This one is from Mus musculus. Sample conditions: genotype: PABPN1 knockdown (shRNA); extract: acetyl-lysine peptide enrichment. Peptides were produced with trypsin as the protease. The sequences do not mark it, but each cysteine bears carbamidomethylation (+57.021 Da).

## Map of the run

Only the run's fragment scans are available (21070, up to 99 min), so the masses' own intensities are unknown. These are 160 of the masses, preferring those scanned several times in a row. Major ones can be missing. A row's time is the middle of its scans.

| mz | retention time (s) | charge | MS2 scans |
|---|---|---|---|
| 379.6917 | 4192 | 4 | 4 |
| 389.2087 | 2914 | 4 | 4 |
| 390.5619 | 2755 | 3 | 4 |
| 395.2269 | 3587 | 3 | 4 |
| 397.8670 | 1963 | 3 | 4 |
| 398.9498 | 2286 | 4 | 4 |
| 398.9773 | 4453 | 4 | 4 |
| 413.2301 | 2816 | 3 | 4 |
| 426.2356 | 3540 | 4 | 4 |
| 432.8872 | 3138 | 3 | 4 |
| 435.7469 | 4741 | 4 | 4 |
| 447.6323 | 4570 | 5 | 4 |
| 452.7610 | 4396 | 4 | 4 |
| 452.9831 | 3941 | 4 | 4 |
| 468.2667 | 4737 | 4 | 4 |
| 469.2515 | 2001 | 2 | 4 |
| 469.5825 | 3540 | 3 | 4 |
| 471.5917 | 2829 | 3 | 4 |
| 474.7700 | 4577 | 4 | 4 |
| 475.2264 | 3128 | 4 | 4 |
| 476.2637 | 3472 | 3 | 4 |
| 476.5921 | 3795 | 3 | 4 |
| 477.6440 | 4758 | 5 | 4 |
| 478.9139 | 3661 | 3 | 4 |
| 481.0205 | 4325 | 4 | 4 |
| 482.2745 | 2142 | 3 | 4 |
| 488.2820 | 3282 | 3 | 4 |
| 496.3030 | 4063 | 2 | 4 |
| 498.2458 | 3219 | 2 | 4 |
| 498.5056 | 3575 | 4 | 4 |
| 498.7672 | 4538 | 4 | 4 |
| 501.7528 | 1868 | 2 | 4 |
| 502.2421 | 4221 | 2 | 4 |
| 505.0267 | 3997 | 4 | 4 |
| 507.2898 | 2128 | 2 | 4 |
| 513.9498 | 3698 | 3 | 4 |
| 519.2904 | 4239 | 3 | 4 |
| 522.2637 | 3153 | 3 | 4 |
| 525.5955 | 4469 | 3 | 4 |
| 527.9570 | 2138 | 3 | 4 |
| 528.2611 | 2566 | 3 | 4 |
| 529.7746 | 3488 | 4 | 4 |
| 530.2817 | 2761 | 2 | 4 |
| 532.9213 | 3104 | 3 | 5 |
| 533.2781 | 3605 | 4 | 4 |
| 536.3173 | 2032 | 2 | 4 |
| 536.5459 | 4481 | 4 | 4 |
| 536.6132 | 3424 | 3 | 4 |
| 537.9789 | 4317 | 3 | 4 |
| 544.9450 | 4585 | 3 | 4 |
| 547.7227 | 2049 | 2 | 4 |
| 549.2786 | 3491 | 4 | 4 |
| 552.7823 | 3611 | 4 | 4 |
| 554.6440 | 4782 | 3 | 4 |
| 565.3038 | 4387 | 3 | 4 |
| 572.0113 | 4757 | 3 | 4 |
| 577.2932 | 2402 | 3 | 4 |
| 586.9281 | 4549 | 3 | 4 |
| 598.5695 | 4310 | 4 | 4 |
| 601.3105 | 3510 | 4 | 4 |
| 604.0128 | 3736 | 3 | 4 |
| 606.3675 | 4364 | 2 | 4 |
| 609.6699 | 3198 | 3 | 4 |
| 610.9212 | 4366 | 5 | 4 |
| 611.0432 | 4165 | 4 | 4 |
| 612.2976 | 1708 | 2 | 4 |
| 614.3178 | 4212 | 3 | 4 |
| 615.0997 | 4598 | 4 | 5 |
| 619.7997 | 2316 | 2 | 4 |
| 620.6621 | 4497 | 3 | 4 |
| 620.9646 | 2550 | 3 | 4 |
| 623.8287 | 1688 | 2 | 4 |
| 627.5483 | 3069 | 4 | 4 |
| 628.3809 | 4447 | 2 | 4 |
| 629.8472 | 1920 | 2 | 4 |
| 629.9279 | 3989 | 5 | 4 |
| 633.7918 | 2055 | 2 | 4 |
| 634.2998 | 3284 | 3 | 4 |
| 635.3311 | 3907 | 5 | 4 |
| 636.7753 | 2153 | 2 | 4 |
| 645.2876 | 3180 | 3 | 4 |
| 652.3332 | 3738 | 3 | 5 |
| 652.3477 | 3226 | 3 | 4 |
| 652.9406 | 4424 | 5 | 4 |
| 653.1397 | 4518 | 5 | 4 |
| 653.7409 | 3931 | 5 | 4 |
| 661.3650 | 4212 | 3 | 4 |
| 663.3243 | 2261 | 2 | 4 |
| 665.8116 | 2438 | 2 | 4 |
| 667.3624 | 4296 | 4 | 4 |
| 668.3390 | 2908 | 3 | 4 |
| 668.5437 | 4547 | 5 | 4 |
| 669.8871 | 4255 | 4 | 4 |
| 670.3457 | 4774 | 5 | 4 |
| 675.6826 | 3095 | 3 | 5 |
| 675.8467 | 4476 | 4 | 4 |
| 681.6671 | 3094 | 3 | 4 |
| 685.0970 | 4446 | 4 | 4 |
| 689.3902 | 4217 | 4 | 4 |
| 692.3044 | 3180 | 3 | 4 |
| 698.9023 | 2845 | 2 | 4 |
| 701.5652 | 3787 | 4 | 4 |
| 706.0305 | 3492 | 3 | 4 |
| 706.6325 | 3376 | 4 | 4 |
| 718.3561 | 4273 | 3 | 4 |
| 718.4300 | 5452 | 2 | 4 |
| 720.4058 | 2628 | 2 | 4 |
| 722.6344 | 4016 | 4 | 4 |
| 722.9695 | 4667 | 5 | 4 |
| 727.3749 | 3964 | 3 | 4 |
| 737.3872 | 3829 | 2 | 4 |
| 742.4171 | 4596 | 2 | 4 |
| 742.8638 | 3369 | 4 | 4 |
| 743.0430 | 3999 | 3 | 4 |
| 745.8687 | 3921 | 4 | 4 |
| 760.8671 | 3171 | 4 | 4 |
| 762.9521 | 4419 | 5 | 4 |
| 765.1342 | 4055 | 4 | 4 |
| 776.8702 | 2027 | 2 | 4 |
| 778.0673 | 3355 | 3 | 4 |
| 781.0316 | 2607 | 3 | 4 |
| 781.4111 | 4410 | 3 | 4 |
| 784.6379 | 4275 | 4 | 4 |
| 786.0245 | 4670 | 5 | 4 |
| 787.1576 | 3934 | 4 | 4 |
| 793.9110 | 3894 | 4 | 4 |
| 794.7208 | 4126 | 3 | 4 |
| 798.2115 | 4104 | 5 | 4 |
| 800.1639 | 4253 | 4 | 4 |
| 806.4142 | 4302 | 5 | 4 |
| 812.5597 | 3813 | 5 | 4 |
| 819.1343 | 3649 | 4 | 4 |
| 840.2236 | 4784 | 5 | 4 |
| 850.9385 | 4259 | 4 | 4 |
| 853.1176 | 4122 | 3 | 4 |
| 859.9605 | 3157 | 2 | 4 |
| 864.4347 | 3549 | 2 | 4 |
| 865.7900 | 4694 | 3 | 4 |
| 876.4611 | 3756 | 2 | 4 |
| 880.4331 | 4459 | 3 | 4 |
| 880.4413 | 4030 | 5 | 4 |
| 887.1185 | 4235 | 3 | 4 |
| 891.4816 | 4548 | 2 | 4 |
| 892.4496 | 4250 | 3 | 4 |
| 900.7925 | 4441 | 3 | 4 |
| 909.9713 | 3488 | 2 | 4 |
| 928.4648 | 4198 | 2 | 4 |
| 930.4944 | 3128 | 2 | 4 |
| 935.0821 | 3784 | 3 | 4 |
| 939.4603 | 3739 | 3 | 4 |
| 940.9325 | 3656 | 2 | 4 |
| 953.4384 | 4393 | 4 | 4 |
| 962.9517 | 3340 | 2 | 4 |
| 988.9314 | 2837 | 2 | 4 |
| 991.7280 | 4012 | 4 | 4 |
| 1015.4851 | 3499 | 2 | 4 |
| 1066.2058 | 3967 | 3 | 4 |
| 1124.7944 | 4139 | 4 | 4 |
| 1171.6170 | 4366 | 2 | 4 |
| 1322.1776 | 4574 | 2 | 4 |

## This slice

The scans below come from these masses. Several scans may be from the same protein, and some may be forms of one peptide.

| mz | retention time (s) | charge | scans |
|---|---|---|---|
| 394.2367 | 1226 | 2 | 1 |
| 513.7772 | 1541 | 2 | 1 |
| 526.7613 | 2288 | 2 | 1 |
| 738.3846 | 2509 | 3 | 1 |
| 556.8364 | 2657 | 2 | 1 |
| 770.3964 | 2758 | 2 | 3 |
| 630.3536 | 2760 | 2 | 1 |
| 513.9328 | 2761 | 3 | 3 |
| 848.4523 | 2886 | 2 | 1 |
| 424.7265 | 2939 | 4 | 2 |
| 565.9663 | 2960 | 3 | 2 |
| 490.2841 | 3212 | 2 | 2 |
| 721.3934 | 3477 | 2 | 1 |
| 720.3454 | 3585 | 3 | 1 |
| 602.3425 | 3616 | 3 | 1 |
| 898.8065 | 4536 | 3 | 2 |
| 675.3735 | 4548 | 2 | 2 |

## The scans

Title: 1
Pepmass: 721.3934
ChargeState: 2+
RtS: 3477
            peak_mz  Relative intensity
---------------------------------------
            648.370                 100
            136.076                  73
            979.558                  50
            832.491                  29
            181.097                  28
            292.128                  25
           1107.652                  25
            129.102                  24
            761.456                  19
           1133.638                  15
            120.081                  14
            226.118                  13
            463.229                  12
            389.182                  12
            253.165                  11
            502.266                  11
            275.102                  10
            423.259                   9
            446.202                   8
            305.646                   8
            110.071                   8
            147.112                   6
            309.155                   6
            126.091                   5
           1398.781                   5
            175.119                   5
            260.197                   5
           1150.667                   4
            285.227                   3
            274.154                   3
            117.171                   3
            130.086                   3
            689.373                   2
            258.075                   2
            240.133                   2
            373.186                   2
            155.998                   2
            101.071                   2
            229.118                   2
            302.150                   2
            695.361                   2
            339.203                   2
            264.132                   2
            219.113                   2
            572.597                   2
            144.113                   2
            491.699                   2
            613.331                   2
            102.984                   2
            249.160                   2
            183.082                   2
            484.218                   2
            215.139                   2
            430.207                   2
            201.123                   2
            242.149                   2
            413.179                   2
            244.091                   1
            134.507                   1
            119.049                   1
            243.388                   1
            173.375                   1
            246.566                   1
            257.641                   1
Proposed peptides:
1) YQK[+42.0106]FALPQYLK picked at isotope +1: 0.99
From: Alpha-S2-casein (CSN1S2, P02663, Bos taurus), a common contaminant
Fragment matches: 101.07 (imm. Q), 120.08 (imm. F), 126.09 (imm. K(ac)-NH3), 129.10 (y1-H2O), 130.09 (y1-NH3), 136.08 (imm. Y), 147.11 (y1), 219.11 (int(FA)), 226.12 (int(PQ)), 260.20 (y2), 264.13 (a2), 275.10 (b2-NH3), 292.13 (b2), 339.20 (int(LPQ)), 389.18 (int(PQY)), 423.26 (y3), 502.27 (int(LPQY)), 648.37 (y5), 761.46 (y6), 832.49 (y7), 979.56 (y8)

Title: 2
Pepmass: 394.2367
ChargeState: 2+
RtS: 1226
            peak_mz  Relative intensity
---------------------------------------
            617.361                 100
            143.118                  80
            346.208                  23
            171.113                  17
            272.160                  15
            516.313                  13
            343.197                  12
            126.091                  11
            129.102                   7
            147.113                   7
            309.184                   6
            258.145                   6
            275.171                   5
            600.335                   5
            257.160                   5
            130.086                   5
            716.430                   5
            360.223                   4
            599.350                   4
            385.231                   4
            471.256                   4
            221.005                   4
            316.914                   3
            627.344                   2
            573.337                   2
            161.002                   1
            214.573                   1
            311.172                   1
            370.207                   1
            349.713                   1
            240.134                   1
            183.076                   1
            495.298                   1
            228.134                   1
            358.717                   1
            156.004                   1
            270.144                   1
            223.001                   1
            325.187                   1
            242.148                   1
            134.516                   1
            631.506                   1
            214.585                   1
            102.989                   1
Proposed peptides:
1) AVTK[+42.0106]AQK: 0.99
From: Histone H2B type 1-C/E/G (H2bc4, Q6ZWY9) (or a close relative)
Fragment matches: 126.09 (imm. K(ac)-NH3), 129.10 (y1-H2O), 130.09 (y1-NH3), 143.12 (a2), 147.11 (y1), 171.11 (b2), 242.15 (int(K[+42.0106]A)), 257.16 (y2-H2O), 258.15 (y2-NH3), 272.16 (b3), 275.17 (y2), 309.18 (y5²⁺), 325.19 (int(TK[+42.0106]A-H2O)), 343.20 (int(TK[+42.0106]A)), 346.21 (y3), 349.71 (y6-H2O²⁺), 358.72 (y6²⁺), 370.21 (int(K[+42.0106]AQ)), 385.23 (p-H2O²⁺), 471.26 (int(TK[+42.0106]AQ)), 516.31 (y4), 599.35 (y5-H2O), 600.34 (y5-NH3), 617.36 (y5), 716.43 (y6)

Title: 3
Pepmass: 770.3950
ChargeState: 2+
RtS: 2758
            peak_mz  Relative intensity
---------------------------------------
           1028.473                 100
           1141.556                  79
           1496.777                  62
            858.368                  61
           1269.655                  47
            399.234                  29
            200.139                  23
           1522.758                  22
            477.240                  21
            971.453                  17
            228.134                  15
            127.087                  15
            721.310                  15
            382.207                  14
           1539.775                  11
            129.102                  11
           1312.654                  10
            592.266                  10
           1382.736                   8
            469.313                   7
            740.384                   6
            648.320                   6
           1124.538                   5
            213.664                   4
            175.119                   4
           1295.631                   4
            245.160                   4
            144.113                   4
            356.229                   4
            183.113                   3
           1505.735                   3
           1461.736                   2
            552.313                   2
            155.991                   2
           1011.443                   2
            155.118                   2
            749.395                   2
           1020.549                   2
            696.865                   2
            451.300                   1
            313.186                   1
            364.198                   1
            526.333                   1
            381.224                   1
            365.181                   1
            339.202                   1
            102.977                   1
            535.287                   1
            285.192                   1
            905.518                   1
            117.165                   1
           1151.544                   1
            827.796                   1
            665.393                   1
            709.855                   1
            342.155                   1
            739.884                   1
Proposed peptides:
1) NLK[+42.0106]LGIHEDSTNR picked at isotope +1: 0.98
From: Heat shock protein HSP 90-beta (Hsp90ab1, P11499)
Fragment matches: 175.12 (y1), 200.14 (a2), 228.13 (b2), 477.24 (y4), 592.27 (y5), 721.31 (y6), 858.37 (y7), 971.45 (y8), 1011.44 (y9-NH3), 1028.47 (y9), 1124.54 (y10-NH3), 1141.56 (y10)

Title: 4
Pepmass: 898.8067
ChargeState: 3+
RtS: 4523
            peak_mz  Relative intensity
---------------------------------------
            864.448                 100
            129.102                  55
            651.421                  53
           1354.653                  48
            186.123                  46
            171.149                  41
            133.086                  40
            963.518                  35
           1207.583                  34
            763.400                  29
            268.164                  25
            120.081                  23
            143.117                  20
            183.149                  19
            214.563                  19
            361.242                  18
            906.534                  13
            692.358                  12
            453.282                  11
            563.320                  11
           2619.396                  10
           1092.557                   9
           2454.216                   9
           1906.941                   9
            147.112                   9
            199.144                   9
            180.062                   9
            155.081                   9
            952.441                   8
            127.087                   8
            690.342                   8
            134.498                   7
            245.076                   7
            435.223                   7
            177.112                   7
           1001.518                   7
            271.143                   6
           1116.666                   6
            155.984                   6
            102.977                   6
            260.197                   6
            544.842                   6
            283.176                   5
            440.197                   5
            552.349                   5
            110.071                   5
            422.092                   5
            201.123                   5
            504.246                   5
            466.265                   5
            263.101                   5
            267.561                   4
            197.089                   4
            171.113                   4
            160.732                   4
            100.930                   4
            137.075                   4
Proposed peptides: unidentified

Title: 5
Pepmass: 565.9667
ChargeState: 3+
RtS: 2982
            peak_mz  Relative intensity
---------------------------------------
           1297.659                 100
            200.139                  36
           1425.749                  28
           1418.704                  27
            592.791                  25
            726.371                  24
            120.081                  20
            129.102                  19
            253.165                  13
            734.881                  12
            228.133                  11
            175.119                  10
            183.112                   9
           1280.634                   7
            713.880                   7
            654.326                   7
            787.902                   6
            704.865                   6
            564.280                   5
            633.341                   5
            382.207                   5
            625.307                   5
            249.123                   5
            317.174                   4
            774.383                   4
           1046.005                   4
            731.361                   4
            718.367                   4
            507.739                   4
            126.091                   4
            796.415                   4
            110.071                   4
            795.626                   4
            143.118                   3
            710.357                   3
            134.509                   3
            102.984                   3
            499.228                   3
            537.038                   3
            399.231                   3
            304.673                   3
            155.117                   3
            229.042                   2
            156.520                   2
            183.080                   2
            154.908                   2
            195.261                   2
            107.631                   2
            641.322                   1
Proposed peptides:
1) NLK[+42.0106]LGIHEDSTNRR picked at isotope +1: 0.98
From: Heat shock protein HSP 90-beta (Hsp90ab1, P11499)
Fragment matches: 110.07 (imm. H), 126.09 (imm. K(ac)-NH3), 143.12 (imm. K(ac)), 175.12 (y1), 200.14 (a2), 228.13 (b2), 317.17 (y5²⁺), 499.23 (y8-NH3²⁺), 507.74 (y8²⁺), 564.28 (y9²⁺), 592.79 (y10²⁺), 633.34 (y5), 1280.63 (y11-NH3), 1297.66 (y11)

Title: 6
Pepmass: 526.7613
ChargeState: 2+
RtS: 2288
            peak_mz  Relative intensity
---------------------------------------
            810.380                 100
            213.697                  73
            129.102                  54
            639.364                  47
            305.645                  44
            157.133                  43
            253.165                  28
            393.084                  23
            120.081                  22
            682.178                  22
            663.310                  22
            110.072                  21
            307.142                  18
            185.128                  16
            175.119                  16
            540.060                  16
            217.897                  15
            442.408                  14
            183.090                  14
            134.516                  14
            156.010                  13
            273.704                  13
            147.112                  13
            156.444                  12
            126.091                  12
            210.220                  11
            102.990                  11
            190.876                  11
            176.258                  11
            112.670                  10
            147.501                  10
Proposed peptides:
1) AK[+42.0106]FENLCK picked at isotope +1: 0.90
From: Heat shock protein HSP 90-beta (Hsp90ab1, P11499)
Fragment matches: 120.08 (imm. F), 126.09 (imm. K(ac)-NH3), 129.10 (y1-H2O), 147.11 (y1), 307.14 (y2), 663.31 (y5), 810.38 (y6)

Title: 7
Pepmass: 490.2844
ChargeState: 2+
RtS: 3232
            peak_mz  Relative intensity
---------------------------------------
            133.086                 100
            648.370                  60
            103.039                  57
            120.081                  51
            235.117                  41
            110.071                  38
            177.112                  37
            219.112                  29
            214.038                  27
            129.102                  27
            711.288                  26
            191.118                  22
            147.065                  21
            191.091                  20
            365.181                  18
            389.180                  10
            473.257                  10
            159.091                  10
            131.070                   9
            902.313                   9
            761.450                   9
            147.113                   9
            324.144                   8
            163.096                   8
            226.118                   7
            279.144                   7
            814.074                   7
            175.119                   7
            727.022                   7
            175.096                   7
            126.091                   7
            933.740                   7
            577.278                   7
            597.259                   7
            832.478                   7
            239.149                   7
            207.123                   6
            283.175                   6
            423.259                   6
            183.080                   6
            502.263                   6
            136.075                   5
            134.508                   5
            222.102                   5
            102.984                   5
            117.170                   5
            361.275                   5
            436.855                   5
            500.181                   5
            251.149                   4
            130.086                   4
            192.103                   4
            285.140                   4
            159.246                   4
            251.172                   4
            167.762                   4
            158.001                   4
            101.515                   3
Proposed peptides:
1) FALPQYLK: 0.80
From: Alpha-S2-casein (CSN1S2, P02663, Bos taurus), a common contaminant, if the peptide is right
Fragment matches: 120.08 (imm. F), 129.10 (y1-H2O), 130.09 (y1-NH3), 136.08 (imm. Y), 147.11 (y1), 191.12 (a2), 219.11 (b2), 389.18 (int(PQY)), 423.26 (y3), 502.26 (int(LPQY)), 648.37 (y5), 761.45 (y6)

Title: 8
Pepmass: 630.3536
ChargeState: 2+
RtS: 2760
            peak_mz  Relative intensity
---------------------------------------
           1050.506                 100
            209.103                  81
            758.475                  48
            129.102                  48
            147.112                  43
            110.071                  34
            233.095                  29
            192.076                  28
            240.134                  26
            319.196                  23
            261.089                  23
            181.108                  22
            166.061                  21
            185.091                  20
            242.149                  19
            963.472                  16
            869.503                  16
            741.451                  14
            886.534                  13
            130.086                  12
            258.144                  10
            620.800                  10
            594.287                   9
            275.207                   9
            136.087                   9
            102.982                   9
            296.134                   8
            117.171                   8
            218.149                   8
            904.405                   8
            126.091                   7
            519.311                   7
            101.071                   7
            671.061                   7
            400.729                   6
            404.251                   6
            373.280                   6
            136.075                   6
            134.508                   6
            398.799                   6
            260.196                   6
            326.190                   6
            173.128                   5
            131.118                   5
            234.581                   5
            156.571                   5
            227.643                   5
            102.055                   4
Proposed peptides:
1) EMLQQSK[+42.0106]ILK: 0.99
From: Heat shock protein HSP 90-beta (Hsp90ab1, P11499) (or a close relative)
Fragment matches: 101.07 (imm. Q), 102.06 (a1), 126.09 (imm. K(ac)-NH3), 129.10 (y1-H2O), 130.09 (y1-NH3), 147.11 (y1), 233.10 (a2), 260.20 (y2), 261.09 (b2), 373.28 (y3), 741.45 (y6-NH3), 758.48 (y6), 869.50 (y7-NH3), 886.53 (y7)

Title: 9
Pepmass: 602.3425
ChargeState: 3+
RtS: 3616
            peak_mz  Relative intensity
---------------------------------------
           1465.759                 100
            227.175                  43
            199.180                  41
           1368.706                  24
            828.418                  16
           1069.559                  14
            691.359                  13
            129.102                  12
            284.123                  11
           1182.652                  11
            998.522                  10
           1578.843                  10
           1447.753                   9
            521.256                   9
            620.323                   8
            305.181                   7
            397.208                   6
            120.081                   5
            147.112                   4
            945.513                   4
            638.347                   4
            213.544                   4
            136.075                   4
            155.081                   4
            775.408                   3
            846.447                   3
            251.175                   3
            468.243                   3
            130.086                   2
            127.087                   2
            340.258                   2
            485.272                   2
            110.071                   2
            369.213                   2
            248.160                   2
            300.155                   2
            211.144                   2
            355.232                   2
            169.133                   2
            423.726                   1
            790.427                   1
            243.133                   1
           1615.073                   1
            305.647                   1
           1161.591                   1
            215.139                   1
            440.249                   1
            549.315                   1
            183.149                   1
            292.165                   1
Proposed peptides:
1) LLLPGELAK[+42.0106]HAVSEGTK: 0.99
From: Histone H2B type 1-C/E/G (H2bc4, Q6ZWY9) (or a close relative)
Fragment matches: 110.07 (imm. H), 127.09 (int(PG-CO)), 129.10 (y1-H2O), 130.09 (y1-NH3), 147.11 (y1), 155.08 (int(PG)), 183.15 (int(LP-CO)), 199.18 (a2), 211.14 (int(LP)), 215.14 (int(EL-CO)), 227.18 (b2), 243.13 (int(EL)), 248.16 (y2), 284.12 (int(PGE)), 300.16 (int(GEL)), 305.18 (y3), 340.26 (b3), 355.23 (int(LAK[+42.0106])), 397.21 (int(LPGE)), 468.24 (int(PGELA)), 521.26 (y5), 549.32 (b10-NH3²⁺), 620.32 (y6), 638.35 (int(PGELAK[+42.0106])), 691.36 (y7), 828.42 (y8), 998.52 (y9), 1069.56 (y10), 1182.65 (y11), 1368.71 (y13), 1447.75 (y14-H2O), 1465.76 (y14), 1578.84 (y15)

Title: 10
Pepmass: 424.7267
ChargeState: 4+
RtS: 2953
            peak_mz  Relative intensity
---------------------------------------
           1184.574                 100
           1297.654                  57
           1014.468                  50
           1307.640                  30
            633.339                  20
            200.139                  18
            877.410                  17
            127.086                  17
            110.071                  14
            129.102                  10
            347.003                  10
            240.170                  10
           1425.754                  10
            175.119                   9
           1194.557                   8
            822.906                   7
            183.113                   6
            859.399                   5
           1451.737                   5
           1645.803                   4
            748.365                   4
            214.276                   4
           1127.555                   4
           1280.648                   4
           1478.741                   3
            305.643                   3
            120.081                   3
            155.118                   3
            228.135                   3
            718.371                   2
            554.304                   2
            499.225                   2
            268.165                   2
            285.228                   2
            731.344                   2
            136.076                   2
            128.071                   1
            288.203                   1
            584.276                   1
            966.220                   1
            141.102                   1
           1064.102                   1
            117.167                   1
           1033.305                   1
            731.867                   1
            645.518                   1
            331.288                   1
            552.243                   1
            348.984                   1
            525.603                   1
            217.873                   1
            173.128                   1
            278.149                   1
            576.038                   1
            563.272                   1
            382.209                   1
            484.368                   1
Proposed peptides:
1) NLK[+42.0106]LGIHEDSTNRR picked at isotope +1: 0.98
From: Heat shock protein HSP 90-beta (Hsp90ab1, P11499)
Fragment matches: 110.07 (imm. H), 175.12 (y1), 200.14 (a2), 228.14 (b2), 499.23 (y8-NH3²⁺), 584.28 (y10-NH3²⁺), 633.34 (y5), 731.34 (y6-NH3), 748.37 (y6), 859.40 (y7-H2O), 877.41 (y7), 1014.47 (y8), 1127.56 (y9), 1184.57 (y10), 1280.65 (y11-NH3), 1297.65 (y11)

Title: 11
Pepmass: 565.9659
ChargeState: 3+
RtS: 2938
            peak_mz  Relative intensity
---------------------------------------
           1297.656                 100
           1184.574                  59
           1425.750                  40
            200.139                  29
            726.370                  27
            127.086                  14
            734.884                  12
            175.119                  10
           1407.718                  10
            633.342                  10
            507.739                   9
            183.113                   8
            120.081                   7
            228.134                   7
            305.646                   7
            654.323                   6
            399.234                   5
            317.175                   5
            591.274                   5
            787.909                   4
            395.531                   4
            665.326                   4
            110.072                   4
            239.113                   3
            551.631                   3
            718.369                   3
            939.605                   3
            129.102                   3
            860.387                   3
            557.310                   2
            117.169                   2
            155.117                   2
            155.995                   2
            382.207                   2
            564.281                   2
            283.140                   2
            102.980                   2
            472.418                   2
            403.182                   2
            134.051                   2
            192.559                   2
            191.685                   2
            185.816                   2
Proposed peptides:
1) NLK[+42.0106]LGIHEDSTNRR picked at isotope +1: 0.99
From: Heat shock protein HSP 90-beta (Hsp90ab1, P11499)
Fragment matches: 110.07 (imm. H), 175.12 (y1), 200.14 (a2), 228.13 (b2), 317.18 (y5²⁺), 507.74 (y8²⁺), 564.28 (y9²⁺), 633.34 (y5), 860.39 (y7-NH3), 1184.57 (y10), 1297.66 (y11)

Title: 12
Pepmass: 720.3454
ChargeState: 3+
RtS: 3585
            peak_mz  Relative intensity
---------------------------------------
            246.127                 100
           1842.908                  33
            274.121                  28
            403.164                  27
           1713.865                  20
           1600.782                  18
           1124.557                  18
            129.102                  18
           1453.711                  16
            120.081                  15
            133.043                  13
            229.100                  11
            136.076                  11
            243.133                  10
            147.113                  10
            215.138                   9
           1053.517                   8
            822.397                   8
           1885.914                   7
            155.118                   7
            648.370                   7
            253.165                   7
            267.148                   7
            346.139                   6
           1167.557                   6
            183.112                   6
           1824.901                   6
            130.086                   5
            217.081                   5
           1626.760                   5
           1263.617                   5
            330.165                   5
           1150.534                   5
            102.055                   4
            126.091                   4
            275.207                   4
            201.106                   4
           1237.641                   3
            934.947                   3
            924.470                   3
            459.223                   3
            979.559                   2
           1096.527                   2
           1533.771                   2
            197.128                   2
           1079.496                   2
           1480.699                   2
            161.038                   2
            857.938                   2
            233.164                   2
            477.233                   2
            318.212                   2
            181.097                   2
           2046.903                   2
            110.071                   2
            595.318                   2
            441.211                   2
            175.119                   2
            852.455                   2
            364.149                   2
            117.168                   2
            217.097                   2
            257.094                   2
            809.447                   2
Proposed peptides: no reliable match

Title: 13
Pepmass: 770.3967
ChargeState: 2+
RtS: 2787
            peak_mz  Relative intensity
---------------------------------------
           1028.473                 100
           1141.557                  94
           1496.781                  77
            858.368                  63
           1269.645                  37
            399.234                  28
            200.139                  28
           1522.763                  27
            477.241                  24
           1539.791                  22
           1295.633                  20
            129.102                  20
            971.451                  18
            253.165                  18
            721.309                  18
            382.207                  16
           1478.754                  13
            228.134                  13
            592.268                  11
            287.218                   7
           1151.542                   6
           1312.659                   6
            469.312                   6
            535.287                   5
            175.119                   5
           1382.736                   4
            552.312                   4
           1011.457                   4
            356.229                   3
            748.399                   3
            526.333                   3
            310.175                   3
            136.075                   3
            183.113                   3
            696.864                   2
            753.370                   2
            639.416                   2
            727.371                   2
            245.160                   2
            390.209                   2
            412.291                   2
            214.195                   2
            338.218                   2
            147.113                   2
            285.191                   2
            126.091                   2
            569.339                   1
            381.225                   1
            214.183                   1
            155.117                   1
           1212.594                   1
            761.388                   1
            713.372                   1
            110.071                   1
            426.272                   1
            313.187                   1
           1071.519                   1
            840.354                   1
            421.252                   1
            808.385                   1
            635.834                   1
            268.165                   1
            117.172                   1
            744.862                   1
Proposed peptides:
1) NLK[+43.0058]LGIHEDSTNR: 0.90
From: Heat shock protein HSP 90-beta (Hsp90ab1, P11499)
Fragment matches: 110.07 (imm. H), 175.12 (y1), 200.14 (a2), 228.13 (b2), 285.19 (int(LK[+43.0058])), 381.23 (b3-H2O), 382.21 (b3-NH3), 390.21 (y3), 399.23 (b3), 421.25 (int(LGIH)), 477.24 (y4), 552.31 (b5-NH3), 569.34 (b5), 592.27 (y5), 713.37 (y12²⁺), 721.31 (y6), 761.39 (p-H2O²⁺), 840.35 (y7-H2O), 858.37 (y7), 971.45 (y8), 1028.47 (y9), 1141.56 (y10), 1295.63 (y11-NH3), 1312.66 (y11), 1539.79 (p)

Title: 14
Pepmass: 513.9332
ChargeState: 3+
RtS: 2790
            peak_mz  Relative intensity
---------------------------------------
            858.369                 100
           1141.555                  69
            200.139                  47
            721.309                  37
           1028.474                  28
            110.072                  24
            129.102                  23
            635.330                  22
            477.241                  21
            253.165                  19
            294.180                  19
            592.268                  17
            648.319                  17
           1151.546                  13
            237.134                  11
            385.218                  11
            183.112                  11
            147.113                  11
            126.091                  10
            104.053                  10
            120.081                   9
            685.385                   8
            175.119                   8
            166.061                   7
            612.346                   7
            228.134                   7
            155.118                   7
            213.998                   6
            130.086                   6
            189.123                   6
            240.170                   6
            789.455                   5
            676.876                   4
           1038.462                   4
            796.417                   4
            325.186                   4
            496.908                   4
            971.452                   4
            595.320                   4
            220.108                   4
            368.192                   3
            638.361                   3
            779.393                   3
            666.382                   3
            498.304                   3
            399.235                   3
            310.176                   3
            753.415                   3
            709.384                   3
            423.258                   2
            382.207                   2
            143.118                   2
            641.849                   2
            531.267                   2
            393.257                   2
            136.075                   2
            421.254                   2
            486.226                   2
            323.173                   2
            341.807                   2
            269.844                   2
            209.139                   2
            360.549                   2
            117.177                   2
Proposed peptides:
1) NLK[+42.0106]LGIHEDSTNR picked at isotope +1: 0.99
From: Heat shock protein HSP 90-beta (Hsp90ab1, P11499)
Fragment matches: 110.07 (imm. H), 126.09 (imm. K(ac)-NH3), 143.12 (imm. K(ac)), 175.12 (y1), 200.14 (a2), 228.13 (b2), 421.25 (int(LGIH)), 477.24 (y4), 486.23 (y8²⁺), 592.27 (y5), 721.31 (y6), 858.37 (y7), 971.45 (y8), 1028.47 (y9), 1141.56 (y10)

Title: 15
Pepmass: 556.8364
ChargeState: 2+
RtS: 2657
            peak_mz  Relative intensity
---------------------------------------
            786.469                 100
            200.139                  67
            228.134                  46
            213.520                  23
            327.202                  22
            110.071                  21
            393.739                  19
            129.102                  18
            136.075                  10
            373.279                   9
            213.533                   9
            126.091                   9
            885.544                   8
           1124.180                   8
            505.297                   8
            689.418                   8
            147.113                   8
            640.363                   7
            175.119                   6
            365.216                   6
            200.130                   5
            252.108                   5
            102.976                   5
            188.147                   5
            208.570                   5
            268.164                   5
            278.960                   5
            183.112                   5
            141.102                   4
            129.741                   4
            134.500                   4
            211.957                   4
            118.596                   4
Proposed peptides:
1) NIVPALTSK[+42.0106]K: 0.99
From: ATP-dependent (S)-NAD(P)H-hydrate dehydratase (Naxd, Q9CZ42)
Fragment matches: 126.09 (imm. K(ac)-NH3), 129.10 (y1-H2O), 147.11 (y1), 200.14 (a2), 228.13 (b2), 268.16 (int(VPA)), 327.20 (b3), 393.74 (y7²⁺), 505.30 (y4), 640.36 (int(PALTSK[+42.0106])), 689.42 (y6), 786.47 (y7), 885.54 (y8)

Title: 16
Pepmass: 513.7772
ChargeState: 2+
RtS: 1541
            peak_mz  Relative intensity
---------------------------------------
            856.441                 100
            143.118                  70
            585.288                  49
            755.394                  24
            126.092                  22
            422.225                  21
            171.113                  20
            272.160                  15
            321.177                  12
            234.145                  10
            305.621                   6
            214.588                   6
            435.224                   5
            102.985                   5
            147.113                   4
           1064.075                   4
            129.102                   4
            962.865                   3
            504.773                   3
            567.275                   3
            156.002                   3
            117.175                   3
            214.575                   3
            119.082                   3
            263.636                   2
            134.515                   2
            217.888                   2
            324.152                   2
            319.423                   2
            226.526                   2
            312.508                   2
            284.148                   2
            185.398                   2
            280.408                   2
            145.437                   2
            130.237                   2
Proposed peptides:
1) AVTK[+42.0106]YTSSK: 0.99
From: Histone H2B type 1-C/E/G (H2bc4, Q6ZWY9) (or a close relative)
Fragment matches: 126.09 (imm. K(ac)-NH3), 129.10 (y1-H2O), 143.12 (a2), 147.11 (y1), 171.11 (b2), 234.15 (y2), 272.16 (b3), 321.18 (y3), 422.23 (y4), 435.22 (int(TK[+42.0106]Y)), 504.77 (p-H2O²⁺), 567.28 (y5-H2O), 585.29 (y5), 755.39 (y6), 856.44 (y7)

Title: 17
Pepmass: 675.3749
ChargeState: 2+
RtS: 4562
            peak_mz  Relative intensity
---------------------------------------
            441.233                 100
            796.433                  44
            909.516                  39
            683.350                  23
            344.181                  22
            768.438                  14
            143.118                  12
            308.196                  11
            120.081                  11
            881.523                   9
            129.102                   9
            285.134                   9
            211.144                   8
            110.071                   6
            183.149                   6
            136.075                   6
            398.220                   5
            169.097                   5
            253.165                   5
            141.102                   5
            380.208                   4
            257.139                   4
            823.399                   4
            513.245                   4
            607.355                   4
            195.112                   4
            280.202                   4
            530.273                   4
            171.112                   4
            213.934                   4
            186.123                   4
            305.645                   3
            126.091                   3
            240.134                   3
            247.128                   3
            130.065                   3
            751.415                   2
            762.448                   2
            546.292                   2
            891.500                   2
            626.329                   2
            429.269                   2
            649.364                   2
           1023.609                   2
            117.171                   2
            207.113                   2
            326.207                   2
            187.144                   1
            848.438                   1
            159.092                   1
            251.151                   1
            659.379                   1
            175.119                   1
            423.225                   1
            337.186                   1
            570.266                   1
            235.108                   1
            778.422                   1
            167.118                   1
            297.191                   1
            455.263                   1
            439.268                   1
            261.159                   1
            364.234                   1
Proposed peptides:
1) HFIDK[+42.0106]LLPPID: 0.99
From: Acyl-protein thioesterase 1 (Lypla1, P97823)
Fragment matches: 110.07 (imm. H), 120.08 (imm. F), 126.09 (imm. K(ac)-NH3), 143.12 (imm. K(ac)), 167.12 (int(PP-CO)), 183.15 (int(LP-CO)), 195.11 (int(PP)), 211.14 (int(LP)), 247.13 (y2), 257.14 (a2), 261.16 (int(FI)), 285.13 (b2), 308.20 (int(LPP)), 344.18 (y3), 380.21 (b3-H2O), 398.22 (b3), 423.23 (y4-H2O), 441.23 (y4), 455.26 (b7²⁺), 513.25 (b4), 546.29 (int(FIDK[+42.0106])), 683.35 (b5), 768.44 (a6), 778.42 (b6-H2O), 796.43 (b6), 881.52 (a7), 891.50 (b7-H2O), 909.52 (b7)

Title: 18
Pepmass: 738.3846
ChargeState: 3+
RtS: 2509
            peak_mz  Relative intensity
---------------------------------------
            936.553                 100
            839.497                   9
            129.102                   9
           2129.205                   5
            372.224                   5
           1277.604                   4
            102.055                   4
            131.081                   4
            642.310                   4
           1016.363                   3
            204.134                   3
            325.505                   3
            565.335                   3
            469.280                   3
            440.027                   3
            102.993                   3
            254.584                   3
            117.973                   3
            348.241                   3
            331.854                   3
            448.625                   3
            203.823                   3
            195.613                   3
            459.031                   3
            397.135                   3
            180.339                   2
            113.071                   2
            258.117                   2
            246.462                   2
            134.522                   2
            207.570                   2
Proposed peptides:
1) ESNYTKPGGTLEPPVK[+42.0106]TPAGK: 0.60
From: Deaminated glutathione amidase (Nit1, Q8VDK1), if the peptide is right
Fragment matches: 102.06 (a1), 129.10 (y1-H2O), 204.13 (y2), 372.22 (y4), 565.34 (int(PPVK[+42.0106]T)), 839.50 (y8), 936.55 (y9), 1277.60 (b12)

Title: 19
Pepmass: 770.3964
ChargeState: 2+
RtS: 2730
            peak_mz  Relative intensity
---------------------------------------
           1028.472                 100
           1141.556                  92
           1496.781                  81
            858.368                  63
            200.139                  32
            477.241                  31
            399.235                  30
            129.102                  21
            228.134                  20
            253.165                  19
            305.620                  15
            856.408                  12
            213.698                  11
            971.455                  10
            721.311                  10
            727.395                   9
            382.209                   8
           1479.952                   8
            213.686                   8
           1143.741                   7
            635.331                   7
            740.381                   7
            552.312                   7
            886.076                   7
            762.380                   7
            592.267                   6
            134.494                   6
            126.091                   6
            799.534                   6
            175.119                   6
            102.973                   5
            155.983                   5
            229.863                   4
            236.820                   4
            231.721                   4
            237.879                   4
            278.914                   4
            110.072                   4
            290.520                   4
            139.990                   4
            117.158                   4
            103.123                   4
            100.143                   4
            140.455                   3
Proposed peptides:
1) NLK[+42.0106]LGIHEDSTNR picked at isotope +1: 0.99
From: Heat shock protein HSP 90-beta (Hsp90ab1, P11499)
Fragment matches: 110.07 (imm. H), 126.09 (imm. K(ac)-NH3), 175.12 (y1), 200.14 (a2), 228.13 (b2), 477.24 (y4), 592.27 (y5), 721.31 (y6), 858.37 (y7), 971.46 (y8), 1028.47 (y9), 1141.56 (y10)

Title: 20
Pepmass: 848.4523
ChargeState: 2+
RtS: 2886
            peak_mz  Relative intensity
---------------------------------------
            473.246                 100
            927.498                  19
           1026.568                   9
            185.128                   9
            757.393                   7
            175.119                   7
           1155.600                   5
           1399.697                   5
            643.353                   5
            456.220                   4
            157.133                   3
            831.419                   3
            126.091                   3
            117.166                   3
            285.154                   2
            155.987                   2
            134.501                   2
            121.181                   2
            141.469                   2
Proposed peptides:
1) ALIDQEVK[+42.0106]NGIPSNR: 0.99
From: Acyl-protein thioesterase 1 (Lypla1, P97823)
Fragment matches: 126.09 (imm. K(ac)-NH3), 157.13 (a2), 175.12 (y1), 185.13 (b2), 285.15 (int(K[+42.0106]N)), 456.22 (y4-NH3), 473.25 (y4), 643.35 (y6), 757.39 (y7), 927.50 (y8), 1026.57 (y9), 1155.60 (y10)

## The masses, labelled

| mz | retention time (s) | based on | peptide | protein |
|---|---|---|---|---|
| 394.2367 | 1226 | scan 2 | AVTK[+42.0106]AQK | H2bc4 (or a close relative) |
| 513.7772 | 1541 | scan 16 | AVTK[+42.0106]YTSSK | H2bc4 (or a close relative) |
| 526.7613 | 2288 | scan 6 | AK[+42.0106]FENLCK picked at isotope +1 | Hsp90ab1 |
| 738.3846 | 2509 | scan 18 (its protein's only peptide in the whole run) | ESNYTKPGGTLEPPVK[+42.0106]TPAGK (uncertain) | Nit1, if the peptide is right (rests on one peptide) |
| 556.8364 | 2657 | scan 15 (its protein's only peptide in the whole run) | NIVPALTSK[+42.0106]K | Naxd (rests on one peptide) |
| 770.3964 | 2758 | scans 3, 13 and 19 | NLK[+42.0106]LGIHEDSTNR picked at isotope +1 | Hsp90ab1 |
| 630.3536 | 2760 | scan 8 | EMLQQSK[+42.0106]ILK | Hsp90ab1 (or a close relative) |
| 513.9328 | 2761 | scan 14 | NLK[+42.0106]LGIHEDSTNR picked at isotope +1 | Hsp90ab1 |
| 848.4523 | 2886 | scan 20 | ALIDQEVK[+42.0106]NGIPSNR | Lypla1 |
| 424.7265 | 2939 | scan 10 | NLK[+42.0106]LGIHEDSTNRR picked at isotope +1 | Hsp90ab1 |
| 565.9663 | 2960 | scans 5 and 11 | NLK[+42.0106]LGIHEDSTNRR picked at isotope +1 | Hsp90ab1 |
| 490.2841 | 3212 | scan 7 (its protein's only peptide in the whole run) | FALPQYLK (uncertain) | CSN1S2 of Bos taurus, a contaminant, if the peptide is right (rests on one peptide) |
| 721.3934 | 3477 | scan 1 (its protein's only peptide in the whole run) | YQK[+42.0106]FALPQYLK picked at isotope +1 | CSN1S2 of Bos taurus, a contaminant (rests on one peptide) |
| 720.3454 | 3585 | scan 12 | unassigned | - |
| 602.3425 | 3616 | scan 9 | LLLPGELAK[+42.0106]HAVSEGTK | H2bc4 (or a close relative) |
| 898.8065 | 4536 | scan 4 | unassigned | - |
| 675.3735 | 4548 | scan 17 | HFIDK[+42.0106]LLPPID | Lypla1 |

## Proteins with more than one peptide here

- Scans 2, 9 and 16: 3 peptides of Histone H2B type 1-C/E/G (H2bc4, Q6ZWY9). These scans cover residues 18-24 and 101-126 of its 126 residues. Each could also come from a close relative.
- Scans 3, 5, 6, 8, 10, 11, 13, 14 and 19: 4 peptides of Heat shock protein HSP 90-beta (Hsp90ab1, P11499). These scans cover residues 393-402, 436-449 and 558-565 of its 724 residues. 1 of the peptides could also come from a close relative.
- Scans 17 and 20: 2 peptides of Acyl-protein thioesterase 1 (Lypla1, P97823). These scans cover residues 98-112 and 220-230 of its 230 residues.